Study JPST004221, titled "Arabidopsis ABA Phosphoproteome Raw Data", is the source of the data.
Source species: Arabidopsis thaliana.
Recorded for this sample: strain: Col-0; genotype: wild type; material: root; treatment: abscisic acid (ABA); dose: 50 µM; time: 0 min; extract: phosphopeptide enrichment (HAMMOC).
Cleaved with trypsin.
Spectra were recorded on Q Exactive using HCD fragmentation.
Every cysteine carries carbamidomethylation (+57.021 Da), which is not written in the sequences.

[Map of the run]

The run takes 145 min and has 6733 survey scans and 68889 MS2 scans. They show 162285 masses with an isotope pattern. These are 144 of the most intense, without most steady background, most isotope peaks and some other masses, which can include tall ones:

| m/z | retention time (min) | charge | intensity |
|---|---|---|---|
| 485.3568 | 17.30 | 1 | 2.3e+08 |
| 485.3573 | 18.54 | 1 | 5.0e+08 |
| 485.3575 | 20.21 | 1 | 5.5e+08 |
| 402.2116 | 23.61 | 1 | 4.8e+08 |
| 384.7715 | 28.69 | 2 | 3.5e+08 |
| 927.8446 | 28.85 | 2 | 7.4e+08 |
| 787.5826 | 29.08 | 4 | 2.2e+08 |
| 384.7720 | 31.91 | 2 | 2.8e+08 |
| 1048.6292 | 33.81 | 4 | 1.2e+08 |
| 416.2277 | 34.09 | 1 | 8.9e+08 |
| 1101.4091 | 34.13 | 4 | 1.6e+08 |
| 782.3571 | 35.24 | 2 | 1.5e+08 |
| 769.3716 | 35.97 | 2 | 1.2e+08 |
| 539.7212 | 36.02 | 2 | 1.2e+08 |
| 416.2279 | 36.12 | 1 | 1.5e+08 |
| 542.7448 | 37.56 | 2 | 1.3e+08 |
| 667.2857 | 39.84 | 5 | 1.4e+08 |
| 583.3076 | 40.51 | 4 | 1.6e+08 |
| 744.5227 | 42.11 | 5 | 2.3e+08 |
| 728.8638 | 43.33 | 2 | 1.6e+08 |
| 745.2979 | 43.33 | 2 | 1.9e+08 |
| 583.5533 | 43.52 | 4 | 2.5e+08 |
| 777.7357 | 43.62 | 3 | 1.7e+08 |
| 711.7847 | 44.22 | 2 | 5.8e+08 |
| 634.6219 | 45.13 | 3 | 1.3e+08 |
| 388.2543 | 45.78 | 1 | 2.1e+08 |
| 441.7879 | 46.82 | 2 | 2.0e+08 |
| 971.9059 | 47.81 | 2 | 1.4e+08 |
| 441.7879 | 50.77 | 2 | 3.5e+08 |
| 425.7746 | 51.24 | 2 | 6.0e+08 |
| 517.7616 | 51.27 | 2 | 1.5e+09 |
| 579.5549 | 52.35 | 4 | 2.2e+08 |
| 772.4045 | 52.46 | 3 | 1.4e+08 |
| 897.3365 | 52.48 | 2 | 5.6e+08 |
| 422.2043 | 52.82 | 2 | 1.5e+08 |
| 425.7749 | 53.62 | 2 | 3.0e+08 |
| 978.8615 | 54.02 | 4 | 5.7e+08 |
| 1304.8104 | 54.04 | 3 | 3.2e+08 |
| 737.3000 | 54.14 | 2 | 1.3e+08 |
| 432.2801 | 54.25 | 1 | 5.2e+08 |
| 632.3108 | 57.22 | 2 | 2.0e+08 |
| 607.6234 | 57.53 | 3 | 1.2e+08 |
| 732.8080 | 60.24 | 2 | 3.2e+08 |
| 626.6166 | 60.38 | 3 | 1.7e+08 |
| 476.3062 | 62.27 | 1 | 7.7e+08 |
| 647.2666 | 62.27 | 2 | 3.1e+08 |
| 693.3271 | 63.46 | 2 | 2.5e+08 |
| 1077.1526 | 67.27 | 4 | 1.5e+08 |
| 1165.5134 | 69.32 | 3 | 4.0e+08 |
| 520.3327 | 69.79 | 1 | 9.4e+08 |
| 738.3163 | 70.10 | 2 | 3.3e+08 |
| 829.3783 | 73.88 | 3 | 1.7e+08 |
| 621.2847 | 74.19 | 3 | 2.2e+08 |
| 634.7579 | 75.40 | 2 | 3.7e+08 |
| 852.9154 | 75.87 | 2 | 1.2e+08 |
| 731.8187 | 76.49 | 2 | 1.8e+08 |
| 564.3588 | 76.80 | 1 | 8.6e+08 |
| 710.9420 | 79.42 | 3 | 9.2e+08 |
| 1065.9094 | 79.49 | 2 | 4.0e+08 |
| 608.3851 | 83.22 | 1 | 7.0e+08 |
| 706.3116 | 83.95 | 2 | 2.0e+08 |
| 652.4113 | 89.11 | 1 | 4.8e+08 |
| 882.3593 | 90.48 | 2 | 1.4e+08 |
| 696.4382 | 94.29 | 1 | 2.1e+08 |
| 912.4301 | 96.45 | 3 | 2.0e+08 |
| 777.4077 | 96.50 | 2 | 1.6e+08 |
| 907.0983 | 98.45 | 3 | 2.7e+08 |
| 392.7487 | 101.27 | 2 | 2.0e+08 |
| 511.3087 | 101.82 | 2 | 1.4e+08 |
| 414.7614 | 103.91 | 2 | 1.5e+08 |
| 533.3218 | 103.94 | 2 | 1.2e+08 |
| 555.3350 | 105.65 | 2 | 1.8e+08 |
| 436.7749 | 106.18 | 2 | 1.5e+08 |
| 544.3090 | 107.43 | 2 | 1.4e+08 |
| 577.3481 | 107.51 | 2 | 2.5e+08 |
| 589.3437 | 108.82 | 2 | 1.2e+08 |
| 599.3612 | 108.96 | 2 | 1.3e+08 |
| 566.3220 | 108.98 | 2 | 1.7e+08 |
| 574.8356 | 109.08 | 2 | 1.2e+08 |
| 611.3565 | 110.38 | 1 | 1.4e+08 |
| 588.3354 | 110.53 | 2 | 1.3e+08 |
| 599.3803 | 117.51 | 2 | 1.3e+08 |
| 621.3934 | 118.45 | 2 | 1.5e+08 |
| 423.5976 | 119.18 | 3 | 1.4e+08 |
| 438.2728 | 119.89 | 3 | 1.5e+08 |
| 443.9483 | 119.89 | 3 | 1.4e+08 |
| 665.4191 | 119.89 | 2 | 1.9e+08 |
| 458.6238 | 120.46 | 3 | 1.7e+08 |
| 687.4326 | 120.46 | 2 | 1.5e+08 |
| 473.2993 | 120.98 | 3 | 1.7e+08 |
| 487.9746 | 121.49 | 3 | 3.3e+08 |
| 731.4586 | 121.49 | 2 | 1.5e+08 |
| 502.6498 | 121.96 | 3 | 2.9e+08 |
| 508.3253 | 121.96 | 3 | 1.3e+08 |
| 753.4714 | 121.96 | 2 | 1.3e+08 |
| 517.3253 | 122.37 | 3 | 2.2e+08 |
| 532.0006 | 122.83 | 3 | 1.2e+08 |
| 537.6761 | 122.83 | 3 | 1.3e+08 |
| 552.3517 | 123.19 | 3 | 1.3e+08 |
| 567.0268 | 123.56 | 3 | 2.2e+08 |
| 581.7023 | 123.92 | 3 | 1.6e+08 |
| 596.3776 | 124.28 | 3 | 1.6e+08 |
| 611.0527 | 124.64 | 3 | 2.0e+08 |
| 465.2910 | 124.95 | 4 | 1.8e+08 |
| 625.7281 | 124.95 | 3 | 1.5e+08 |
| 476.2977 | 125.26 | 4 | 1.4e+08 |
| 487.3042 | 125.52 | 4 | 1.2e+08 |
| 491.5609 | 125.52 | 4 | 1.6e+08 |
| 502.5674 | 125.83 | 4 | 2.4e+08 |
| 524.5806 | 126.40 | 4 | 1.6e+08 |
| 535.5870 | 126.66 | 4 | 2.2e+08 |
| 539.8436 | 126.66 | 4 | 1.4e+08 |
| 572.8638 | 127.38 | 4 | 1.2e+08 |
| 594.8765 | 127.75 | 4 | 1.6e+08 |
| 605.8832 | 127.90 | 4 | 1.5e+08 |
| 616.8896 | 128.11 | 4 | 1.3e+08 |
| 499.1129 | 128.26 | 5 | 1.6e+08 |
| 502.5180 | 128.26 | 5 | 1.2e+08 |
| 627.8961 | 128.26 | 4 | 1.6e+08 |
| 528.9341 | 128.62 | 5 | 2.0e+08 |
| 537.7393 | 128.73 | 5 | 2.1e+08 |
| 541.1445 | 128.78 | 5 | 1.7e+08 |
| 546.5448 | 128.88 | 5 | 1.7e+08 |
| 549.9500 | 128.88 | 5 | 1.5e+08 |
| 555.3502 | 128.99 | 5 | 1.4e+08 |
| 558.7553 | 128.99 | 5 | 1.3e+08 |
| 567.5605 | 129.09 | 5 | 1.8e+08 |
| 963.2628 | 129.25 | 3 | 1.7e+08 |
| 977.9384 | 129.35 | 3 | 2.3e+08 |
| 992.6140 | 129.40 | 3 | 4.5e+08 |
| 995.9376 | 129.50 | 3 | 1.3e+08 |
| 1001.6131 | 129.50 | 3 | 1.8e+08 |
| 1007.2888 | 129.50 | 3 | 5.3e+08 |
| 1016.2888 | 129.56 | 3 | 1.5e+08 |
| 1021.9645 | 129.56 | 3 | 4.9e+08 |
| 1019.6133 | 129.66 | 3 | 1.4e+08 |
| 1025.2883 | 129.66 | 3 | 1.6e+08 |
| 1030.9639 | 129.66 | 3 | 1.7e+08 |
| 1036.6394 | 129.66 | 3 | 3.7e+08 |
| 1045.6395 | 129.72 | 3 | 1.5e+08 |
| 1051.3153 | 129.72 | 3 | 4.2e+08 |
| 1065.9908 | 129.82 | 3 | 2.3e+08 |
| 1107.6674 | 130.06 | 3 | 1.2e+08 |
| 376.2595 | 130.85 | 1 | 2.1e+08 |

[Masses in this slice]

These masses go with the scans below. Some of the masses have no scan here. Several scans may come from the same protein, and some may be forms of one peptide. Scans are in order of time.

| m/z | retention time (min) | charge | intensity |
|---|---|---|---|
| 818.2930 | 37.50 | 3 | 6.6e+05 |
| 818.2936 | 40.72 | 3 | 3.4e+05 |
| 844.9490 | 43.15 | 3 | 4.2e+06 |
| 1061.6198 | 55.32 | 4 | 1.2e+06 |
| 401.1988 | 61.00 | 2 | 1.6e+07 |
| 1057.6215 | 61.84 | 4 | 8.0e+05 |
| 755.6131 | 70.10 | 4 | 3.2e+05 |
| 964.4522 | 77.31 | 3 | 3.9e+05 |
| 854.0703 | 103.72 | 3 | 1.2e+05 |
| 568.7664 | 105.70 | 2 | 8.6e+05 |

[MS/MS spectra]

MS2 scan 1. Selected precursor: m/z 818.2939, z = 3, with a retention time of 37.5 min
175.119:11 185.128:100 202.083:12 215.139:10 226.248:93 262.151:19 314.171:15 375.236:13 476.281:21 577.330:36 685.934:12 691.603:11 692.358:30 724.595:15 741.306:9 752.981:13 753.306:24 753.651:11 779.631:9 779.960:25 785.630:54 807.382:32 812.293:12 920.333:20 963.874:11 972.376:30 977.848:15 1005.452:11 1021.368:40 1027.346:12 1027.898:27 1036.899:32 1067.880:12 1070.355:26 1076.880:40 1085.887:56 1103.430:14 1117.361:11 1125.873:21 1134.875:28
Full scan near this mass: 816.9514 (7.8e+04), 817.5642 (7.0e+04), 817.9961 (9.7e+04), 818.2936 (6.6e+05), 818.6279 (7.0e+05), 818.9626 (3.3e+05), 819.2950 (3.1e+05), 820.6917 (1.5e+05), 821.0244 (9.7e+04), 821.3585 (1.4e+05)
Candidate peptides:
* ALESDGDHNDT(+79.97)DS(+79.97)EDDTTLSR, probability 98%
Source protein: Potassium transporter 13 (POT13, Q8LPL8)
Explained peaks:
- 175.119: y1
- 262.151: y2
- 375.236: y3
- 476.281: y4
- 577.330: y5
- 692.358: y6
- 807.382: y7
- 1103.430: y9
- 1070.355: y18^2+
- 1134.875: y19^2+
- 185.128: b2
- 314.171: b3
- 1005.452: y9-98
- 920.333: y16-98^2+
- 977.848: y17-98^2+
- 1021.368: y18-98^2+
- 1085.887: y19-98^2+
- 1125.873: y19-18^2+
- 785.630: precursor-98^3+
- 812.293: precursor-18^3+
- 215.139: int(TL)

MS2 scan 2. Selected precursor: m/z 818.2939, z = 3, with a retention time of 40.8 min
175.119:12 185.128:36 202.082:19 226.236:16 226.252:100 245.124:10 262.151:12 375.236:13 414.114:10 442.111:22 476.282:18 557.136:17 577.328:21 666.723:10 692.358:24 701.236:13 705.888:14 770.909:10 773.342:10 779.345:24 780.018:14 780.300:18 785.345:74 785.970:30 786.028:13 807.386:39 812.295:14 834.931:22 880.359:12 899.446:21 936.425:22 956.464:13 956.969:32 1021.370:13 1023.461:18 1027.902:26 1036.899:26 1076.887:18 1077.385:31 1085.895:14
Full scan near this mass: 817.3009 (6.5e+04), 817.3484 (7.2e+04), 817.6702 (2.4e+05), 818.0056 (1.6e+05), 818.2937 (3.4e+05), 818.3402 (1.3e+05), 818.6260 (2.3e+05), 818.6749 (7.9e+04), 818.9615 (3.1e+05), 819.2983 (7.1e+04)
Same precursor as scan 1, but 3 min later. A modification may sit on another residue here, which would move the fragments between the two sites. Shared peaks include that scan's b2, y1, y2, y3, y4, y5, y6 and y7.
Candidate peptides:
* ALES(+79.97)DGDHNDT(+79.97)DSEDDTTLSR, probability 98%
Source protein: Potassium transporter 13 (POT13, Q8LPL8)
Explained peaks:
- 175.119: y1
- 262.151: y2
- 375.236: y3
- 476.282: y4
- 577.328: y5
- 692.358: y6
- 807.386: y7
- 936.425: y8
- 1023.461: y9
- 185.128: b2
- 245.124: y2-17
- 880.359: y16-98^2+
- 1021.370: y18-98^2+
- 1085.895: y19-98^2+
- 666.723: b12-98^2+
- 812.295: precursor-18^3+

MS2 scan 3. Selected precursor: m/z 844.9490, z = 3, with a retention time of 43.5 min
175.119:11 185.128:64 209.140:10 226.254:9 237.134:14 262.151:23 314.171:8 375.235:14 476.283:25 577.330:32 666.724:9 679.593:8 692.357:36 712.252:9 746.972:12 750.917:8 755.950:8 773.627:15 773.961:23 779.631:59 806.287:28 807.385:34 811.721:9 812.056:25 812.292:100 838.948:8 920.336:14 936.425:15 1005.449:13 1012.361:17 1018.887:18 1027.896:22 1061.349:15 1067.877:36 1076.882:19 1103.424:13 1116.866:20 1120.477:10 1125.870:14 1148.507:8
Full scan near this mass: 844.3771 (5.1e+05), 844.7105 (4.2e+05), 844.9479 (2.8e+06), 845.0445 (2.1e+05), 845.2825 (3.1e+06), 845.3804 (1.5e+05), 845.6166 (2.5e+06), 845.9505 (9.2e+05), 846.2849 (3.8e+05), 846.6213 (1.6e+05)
Compared with scan 1, this peptide measures about 79.97 Da heavier. Shared peaks include scan 1's y1, y2, y3, y4, y5, y6, y7 and y9.
Candidate peptides:
* ALES(+79.97)DGDHNDT(+79.97)DS(+79.97)EDDTTLSR, probability 95%
Source protein: Potassium transporter 13 (POT13, Q8LPL8)
Explained peaks:
- 175.119: y1
- 262.151: y2
- 375.235: y3
- 476.283: y4
- 577.330: y5
- 692.357: y6
- 807.385: y7
- 936.425: y8
- 1103.424: y9
- 185.128: b2
- 314.171: b3
- 1005.449: y9-98
- 1120.477: y10-98
- 920.336: y16-98^2+
- 1061.349: y18-98^2+
- 1125.870: y19-98^2+
- 666.724: b12-98^2+
- 812.292: precursor-98^3+
- 838.948: precursor-18^3+

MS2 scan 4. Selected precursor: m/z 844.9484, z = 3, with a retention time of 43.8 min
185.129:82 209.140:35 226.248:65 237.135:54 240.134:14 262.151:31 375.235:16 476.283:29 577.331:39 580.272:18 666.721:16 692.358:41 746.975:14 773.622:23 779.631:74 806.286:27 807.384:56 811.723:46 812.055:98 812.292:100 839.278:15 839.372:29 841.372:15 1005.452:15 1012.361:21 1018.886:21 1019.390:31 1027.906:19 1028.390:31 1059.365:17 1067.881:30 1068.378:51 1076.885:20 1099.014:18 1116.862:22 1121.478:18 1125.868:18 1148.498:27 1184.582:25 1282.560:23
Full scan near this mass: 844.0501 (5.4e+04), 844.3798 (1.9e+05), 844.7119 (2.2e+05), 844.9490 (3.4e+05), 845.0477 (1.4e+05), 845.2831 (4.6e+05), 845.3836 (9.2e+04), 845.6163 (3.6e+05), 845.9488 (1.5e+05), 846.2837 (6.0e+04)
Same precursor as scan 3 and at about the same time. Shared peaks include that scan's b2, y2, y3, y4, y5, y6 and y7.
Candidate peptides:
* ALES(+79.97)DGDHNDT(+79.97)DS(+79.97)EDDTTLSR, probability 80%
Source protein: Potassium transporter 13 (POT13, Q8LPL8), if the peptide is right
Explained peaks:
- 262.151: y2
- 375.235: y3
- 476.283: y4
- 577.331: y5
- 692.358: y6
- 807.384: y7
- 185.129: b2
- 1005.452: y9-98
- 1125.868: y19-98^2+
- 666.721: b12-98^2+
- 812.292: precursor-98^3+
- 839.278: precursor-17^3+

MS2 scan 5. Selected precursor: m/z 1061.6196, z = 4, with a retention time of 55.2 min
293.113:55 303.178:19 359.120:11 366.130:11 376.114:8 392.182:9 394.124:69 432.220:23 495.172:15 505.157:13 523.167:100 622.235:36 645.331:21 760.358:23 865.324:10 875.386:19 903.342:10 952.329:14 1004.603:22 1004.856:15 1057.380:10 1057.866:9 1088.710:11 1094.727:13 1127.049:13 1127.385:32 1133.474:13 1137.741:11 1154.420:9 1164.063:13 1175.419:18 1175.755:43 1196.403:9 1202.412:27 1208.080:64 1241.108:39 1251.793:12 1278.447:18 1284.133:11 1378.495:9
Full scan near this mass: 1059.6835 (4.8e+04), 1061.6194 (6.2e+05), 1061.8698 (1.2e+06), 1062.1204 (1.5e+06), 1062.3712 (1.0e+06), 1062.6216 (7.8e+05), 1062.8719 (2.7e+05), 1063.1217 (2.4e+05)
Candidate peptides:
* DDYEVNEDYDDDGYDEHNHPEM(+15.99)DS(+79.97)DEEDDNVEQR, probability 90%
Source protein: Potassium transporter 13 (POT13, Q8LPL8)
Explained peaks:
- 303.178: y2
- 432.220: y3
- 645.331: y5
- 760.358: y6
- 875.386: y7
- 1133.474: y9
- 952.329: y15^2+
- 1378.495: y22^2+
- 1088.710: y26^3+
- 1127.049: y27^3+
- 1208.080: y29^3+
- 1241.108: y30^3+
- 394.124: b3
- 523.167: b4
- 622.235: b5
- 865.324: b7
- 903.342: y15-98^2+
- 1202.412: y19-17^2+
- 376.114: b3-18
- 505.157: b4-18
- 366.130: a3
- 495.172: a4
- 293.113: int(YE)
- 359.120: int(NED)
- 392.182: int(YEV)
- 1127.385: y27^3+ isotope

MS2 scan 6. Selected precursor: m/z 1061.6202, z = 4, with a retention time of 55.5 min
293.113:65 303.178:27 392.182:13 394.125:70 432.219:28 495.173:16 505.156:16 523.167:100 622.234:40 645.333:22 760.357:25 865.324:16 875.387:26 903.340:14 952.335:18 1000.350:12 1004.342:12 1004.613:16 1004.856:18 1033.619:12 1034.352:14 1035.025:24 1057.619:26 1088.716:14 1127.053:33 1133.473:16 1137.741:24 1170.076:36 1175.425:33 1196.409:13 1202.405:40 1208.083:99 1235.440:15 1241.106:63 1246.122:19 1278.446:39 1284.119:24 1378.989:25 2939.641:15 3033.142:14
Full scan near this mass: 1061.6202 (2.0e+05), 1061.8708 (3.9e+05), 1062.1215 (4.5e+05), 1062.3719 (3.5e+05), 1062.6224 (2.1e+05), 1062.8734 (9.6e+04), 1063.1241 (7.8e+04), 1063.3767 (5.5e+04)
The same precursor as scan 5 and at about the same time. Recurring here: scan 5's y6, y7, y9, y15^2+, y26^3+, y27^3+, y29^3+ and y30^3+.
Candidate peptides:
* DDYEVNEDYDDDGYDEHNHPEM(+15.99)DS(+79.97)DEEDDNVEQR, probability 90%
Source protein: Potassium transporter 13 (POT13, Q8LPL8)
Explained peaks:
- 303.178: y2
- 432.219: y3
- 645.333: y5
- 760.357: y6
- 875.387: y7
- 1133.473: y9
- 952.335: y15^2+
- 1034.352: y25^3+
- 1088.716: y26^3+
- 1127.053: y27^3+
- 1170.076: y28^3+
- 1208.083: y29^3+
- 1241.106: y30^3+
- 1284.119: y31^3+
- 394.125: b3
- 523.167: b4
- 622.234: b5
- 865.324: b7
- 903.340: y15-98^2+
- 505.156: b4-18
- 495.173: a4
- 293.113: int(YE)
- 392.182: int(YEV)

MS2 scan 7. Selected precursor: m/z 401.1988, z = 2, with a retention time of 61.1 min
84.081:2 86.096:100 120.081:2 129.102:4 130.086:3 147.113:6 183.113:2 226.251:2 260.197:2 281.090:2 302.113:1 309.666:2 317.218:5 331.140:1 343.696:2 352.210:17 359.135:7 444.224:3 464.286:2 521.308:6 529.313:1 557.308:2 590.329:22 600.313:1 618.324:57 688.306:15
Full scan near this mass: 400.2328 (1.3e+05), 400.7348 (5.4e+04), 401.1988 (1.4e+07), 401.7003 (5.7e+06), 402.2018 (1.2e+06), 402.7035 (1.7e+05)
Candidate peptides:
* IS(+79.97)GFGLK, probability 99%
Source protein: Potassium transporter 13 (POT13, Q8LPL8)
Explained peaks:
- 147.113: y1
- 260.197: y2
- 317.218: y3
- 464.286: y4
- 521.308: y5
- 688.306: y6
- 281.090: b2
- 129.102: y1-18
- 130.086: y1-17
- 590.329: y6-98
- 183.113: b2-98
- 444.224: b5-98
- 557.308: b6-98
- 352.210: precursor-98^2+
- 84.081: immonium K-17
- 86.096: immonium L/I
- 120.081: immonium F

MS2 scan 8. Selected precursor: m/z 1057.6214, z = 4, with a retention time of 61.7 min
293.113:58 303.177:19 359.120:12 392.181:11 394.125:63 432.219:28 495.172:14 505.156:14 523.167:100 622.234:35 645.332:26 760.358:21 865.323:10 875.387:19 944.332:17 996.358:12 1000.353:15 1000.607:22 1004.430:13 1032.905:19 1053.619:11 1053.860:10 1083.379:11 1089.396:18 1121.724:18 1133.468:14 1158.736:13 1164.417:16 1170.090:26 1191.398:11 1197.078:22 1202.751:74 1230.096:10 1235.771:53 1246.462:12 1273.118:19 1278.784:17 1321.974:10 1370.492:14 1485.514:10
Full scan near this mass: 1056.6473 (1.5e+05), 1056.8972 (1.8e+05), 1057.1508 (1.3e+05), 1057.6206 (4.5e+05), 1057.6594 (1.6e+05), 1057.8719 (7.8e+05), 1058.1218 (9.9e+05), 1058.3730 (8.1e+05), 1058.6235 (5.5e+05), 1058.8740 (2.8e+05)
Compared with scan 5, this peptide measures about 15.99 Da lighter. Recurring here: scan 5's b5, b7, y2, y3, y5, y6, y7 and y9. Moved by the same mass, divided by the ion's charge: scan 5's y15^2+ to 944.332, y22^2+ to 1370.492, y26^3+ to 1083.379, y27^3+ to 1121.724, y29^3+ to 1202.751.
Candidate peptides:
* DDYEVNEDYDDDGYDEHNHPEMDS(+79.97)DEEDDNVEQR, probability 85%
Source protein: Potassium transporter 13 (POT13, Q8LPL8)
Explained peaks:
- 303.177: y2
- 432.219: y3
- 645.332: y5
- 760.358: y6
- 875.387: y7
- 1004.430: y8
- 1133.468: y9
- 944.332: y15^2+
- 1370.492: y22^2+
- 1485.514: y24^2+
- 1083.379: y26^3+
- 1121.724: y27^3+
- 1202.751: y29^3+
- 1235.771: y30^3+
- 1278.784: y31^3+
- 394.125: b3
- 523.167: b4
- 622.234: b5
- 865.323: b7
- 505.156: b4-18
- 495.172: a4
- 293.113: int(YE)
- 359.120: int(NED)
- 392.181: int(YEV)

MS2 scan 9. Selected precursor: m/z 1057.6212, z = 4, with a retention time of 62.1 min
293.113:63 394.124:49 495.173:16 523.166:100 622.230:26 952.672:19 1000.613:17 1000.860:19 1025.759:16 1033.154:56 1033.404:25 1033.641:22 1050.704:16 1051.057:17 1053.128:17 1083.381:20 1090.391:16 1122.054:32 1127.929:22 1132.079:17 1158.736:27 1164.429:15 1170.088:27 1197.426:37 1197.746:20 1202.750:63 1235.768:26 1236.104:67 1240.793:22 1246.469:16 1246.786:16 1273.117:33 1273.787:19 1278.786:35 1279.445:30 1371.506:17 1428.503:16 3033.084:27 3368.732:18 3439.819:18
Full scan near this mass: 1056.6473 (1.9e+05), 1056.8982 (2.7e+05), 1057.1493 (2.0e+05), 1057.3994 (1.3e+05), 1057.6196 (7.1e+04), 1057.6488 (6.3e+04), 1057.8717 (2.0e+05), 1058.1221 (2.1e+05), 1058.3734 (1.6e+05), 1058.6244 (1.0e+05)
Candidate peptides:
* DDYEVNEDYDDDGY(+79.97)DEHNHPEMDSDEEDDNVEQR, probability 25%
* DDYEVNEDY(+79.97)DDDGYDEHNHPEMDSDEEDDNVEQR, probability 25%
* DDYEVNEDYDDDGYDEHNHPEMDS(+79.97)DEEDDNVEQR, probability 5%
Same sequence; the site is what is uncertain.
Source protein: Potassium transporter 13 (POT13, Q8LPL8), if the peptide is right
Explained peaks (top candidate):
- 1083.381: y26^3+
- 1202.750: y29^3+
- 1235.768: y30^3+
- 1278.786: y31^3+
- 1371.506: y33^3+
- 394.124: b3
- 523.166: b4
- 622.230: b5
- 495.173: a4
- 1053.128: precursor-18^4+
- 1236.104: y30^3+ isotope

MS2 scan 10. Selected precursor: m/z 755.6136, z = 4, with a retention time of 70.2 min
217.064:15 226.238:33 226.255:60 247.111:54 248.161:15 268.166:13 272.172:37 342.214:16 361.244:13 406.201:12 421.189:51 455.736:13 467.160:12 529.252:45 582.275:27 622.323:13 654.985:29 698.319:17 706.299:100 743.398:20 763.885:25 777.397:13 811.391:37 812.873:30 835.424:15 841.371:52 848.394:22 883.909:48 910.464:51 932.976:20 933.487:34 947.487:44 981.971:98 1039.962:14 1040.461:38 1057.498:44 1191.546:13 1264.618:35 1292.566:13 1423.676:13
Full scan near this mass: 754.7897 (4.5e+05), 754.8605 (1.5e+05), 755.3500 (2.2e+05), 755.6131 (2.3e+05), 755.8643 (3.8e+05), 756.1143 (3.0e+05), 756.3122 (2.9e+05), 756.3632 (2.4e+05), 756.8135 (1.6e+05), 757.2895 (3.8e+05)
Candidate peptides:
* KVNPEQDVM(+15.99)PVAAPESLQQM(+15.99)DKLS(+79.97)PR, probability 75%
* KVNPEQDVM(+15.99)PVAAPES(+79.97)LQQM(+15.99)DKLSPR, probability 15%
Same sequence; the site is what is uncertain.
Source protein: Protein FAR-RED ELONGATED HYPOCOTYL 3 (FHY3, Q9LIE5)
Explained peaks (top candidate):
- 272.172: y2
- 812.873: y13^2+
- 848.394: y14^2+
- 883.909: y15^2+
- 981.971: y17^2+
- 654.985: y17^3+
- 342.214: b3
- 811.391: b7
- 406.201: b7^2+
- 910.464: b8
- 455.736: b8^2+
- 1057.498: b9
- 529.252: b9^2+
- 763.885: y13-98^2+
- 932.976: y17-98^2+
- 247.111: int(VM(+15.99))
- 268.166: int(PVA)

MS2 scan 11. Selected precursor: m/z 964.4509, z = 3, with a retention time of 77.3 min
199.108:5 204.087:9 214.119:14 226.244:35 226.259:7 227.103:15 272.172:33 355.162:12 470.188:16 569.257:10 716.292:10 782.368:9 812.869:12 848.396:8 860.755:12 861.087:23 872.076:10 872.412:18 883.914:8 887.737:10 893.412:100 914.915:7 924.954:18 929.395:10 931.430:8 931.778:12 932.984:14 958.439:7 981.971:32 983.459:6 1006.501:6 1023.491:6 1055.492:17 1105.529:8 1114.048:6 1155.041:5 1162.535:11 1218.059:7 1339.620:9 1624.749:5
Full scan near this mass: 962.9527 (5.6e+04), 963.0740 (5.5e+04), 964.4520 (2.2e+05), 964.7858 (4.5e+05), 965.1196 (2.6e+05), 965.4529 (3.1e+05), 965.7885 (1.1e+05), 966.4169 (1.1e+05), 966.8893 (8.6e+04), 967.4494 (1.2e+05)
Candidate peptides:
* VNPEQDVM(+15.99)PVAAPESLQQM(+15.99)DKLS(+79.97)PR, probability 80%
* VNPEQDVM(+15.99)PVAAPES(+79.97)LQQM(+15.99)DKLSPR, probability 5%
Same sequence; the site is what is uncertain.
Source protein: Protein FAR-RED ELONGATED HYPOCOTYL 3 (FHY3, Q9LIE5)
Explained peaks (top candidate):
- 272.172: y2
- 1624.749: y13
- 812.869: y13^2+
- 848.396: y14^2+
- 883.914: y15^2+
- 981.971: y17^2+
- 1055.492: y18^2+
- 1162.535: y20^2+
- 1339.620: y23^2+
- 893.412: y23^3+
- 931.430: y24^3+
- 214.119: b2
- 782.368: b7
- 929.395: b8
- 932.984: y17-98^2+
- 1006.501: y18-98^2+
- 1023.491: y18-64^2+
- 931.778: precursor-98^3+
- 958.439: precursor-18^3+
- 355.162: int(PEQ)
- 470.188: int(PEQD)
- 569.257: int(PEQDV)
- 716.292: int(PEQDVM(+15.99))

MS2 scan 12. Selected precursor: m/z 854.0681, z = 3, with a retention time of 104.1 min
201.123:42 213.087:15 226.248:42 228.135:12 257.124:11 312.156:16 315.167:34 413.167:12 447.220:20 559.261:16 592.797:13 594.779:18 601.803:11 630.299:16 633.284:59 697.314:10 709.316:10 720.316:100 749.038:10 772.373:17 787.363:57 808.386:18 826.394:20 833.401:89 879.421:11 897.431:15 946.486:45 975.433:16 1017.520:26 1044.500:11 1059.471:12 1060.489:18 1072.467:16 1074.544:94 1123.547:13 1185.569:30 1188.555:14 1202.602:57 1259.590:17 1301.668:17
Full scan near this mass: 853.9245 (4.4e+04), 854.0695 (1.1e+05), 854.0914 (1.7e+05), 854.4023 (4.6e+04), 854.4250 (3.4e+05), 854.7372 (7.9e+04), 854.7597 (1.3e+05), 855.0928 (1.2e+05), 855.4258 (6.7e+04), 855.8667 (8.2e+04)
Candidate peptides:
* SLPDVVTS(+79.97)PTQGLISVEEDNHSR, probability 40%
* SLPDVVT(+79.97)SPTQGLISVEEDNHSR, probability 10%
* SLPDVVTSPT(+79.97)QGLISVEEDNHSR, probability 5%
Same sequence; the site is what is uncertain.
Source protein: Protein FAR-RED ELONGATED HYPOCOTYL 3 (FHY3, Q9LIE5), if the peptide is right
Explained peaks (top candidate):
- 1072.467: y9
- 1185.569: y10
- 975.433: y17^2+
- 787.363: y21^3+
- 201.123: b2
- 1059.471: b10-18
Probably co-isolated: SINPDEAVAYGAAVQGAILSGEGNEK (3+, m/z 854.09): b3 315.167, y4 447.220, y6 633.284, y7 720.316, b8 826.394, y8 833.401, b9 897.431, y9 946.486, y10 1017.520, b10 1060.489, y11 1074.544, b12 1188.555, y12 1202.602, b13 1259.590, y13 1301.668

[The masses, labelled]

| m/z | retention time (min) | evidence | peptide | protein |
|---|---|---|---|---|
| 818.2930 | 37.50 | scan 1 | ALESDGDHNDT(+79.97)DS(+79.97)EDDTTLSR | POT13 |
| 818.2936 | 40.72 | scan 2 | ALES(+79.97)DGDHNDT(+79.97)DSEDDTTLSR | POT13 |
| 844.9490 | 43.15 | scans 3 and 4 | ALES(+79.97)DGDHNDT(+79.97)DS(+79.97)EDDTTLSR | POT13 |
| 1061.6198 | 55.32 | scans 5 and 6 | DDYEVNEDYDDDGYDEHNHPEM(+15.99)DS(+79.97)DEEDDNVEQR | POT13 |
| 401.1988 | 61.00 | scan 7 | IS(+79.97)GFGLK | POT13 |
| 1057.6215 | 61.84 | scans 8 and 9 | DDYEVNEDYDDDGYDEHNHPEMDS(+79.97)DEEDDNVEQR | POT13 |
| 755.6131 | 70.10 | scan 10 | KVNPEQDVM(+15.99)PVAAPESLQQM(+15.99)DKLS(+79.97)PR (site uncertain) | FHY3 |
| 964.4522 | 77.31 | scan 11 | VNPEQDVM(+15.99)PVAAPESLQQM(+15.99)DKLS(+79.97)PR (site uncertain) | FHY3 |
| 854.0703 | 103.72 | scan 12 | SLPDVVTS(+79.97)PTQGLISVEEDNHSR (only a guess) | FHY3, if the peptide is right |
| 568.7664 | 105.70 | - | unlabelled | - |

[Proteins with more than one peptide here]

- Scans 1, 2, 3, 5, 6, 7 and 8: 3 peptides of Potassium transporter 13 (POT13, Q8LPL8). These scans cover residues 38-71, 203-209 and 711-731 of its 855 residues. Scans 4 and 9 may belong here too.
- Scans 10 and 11: 2 peptides of Protein FAR-RED ELONGATED HYPOCOTYL 3 (FHY3, Q9LIE5). These scans cover residues 718-743 of its 839 residues. Scan 12 may belong here too.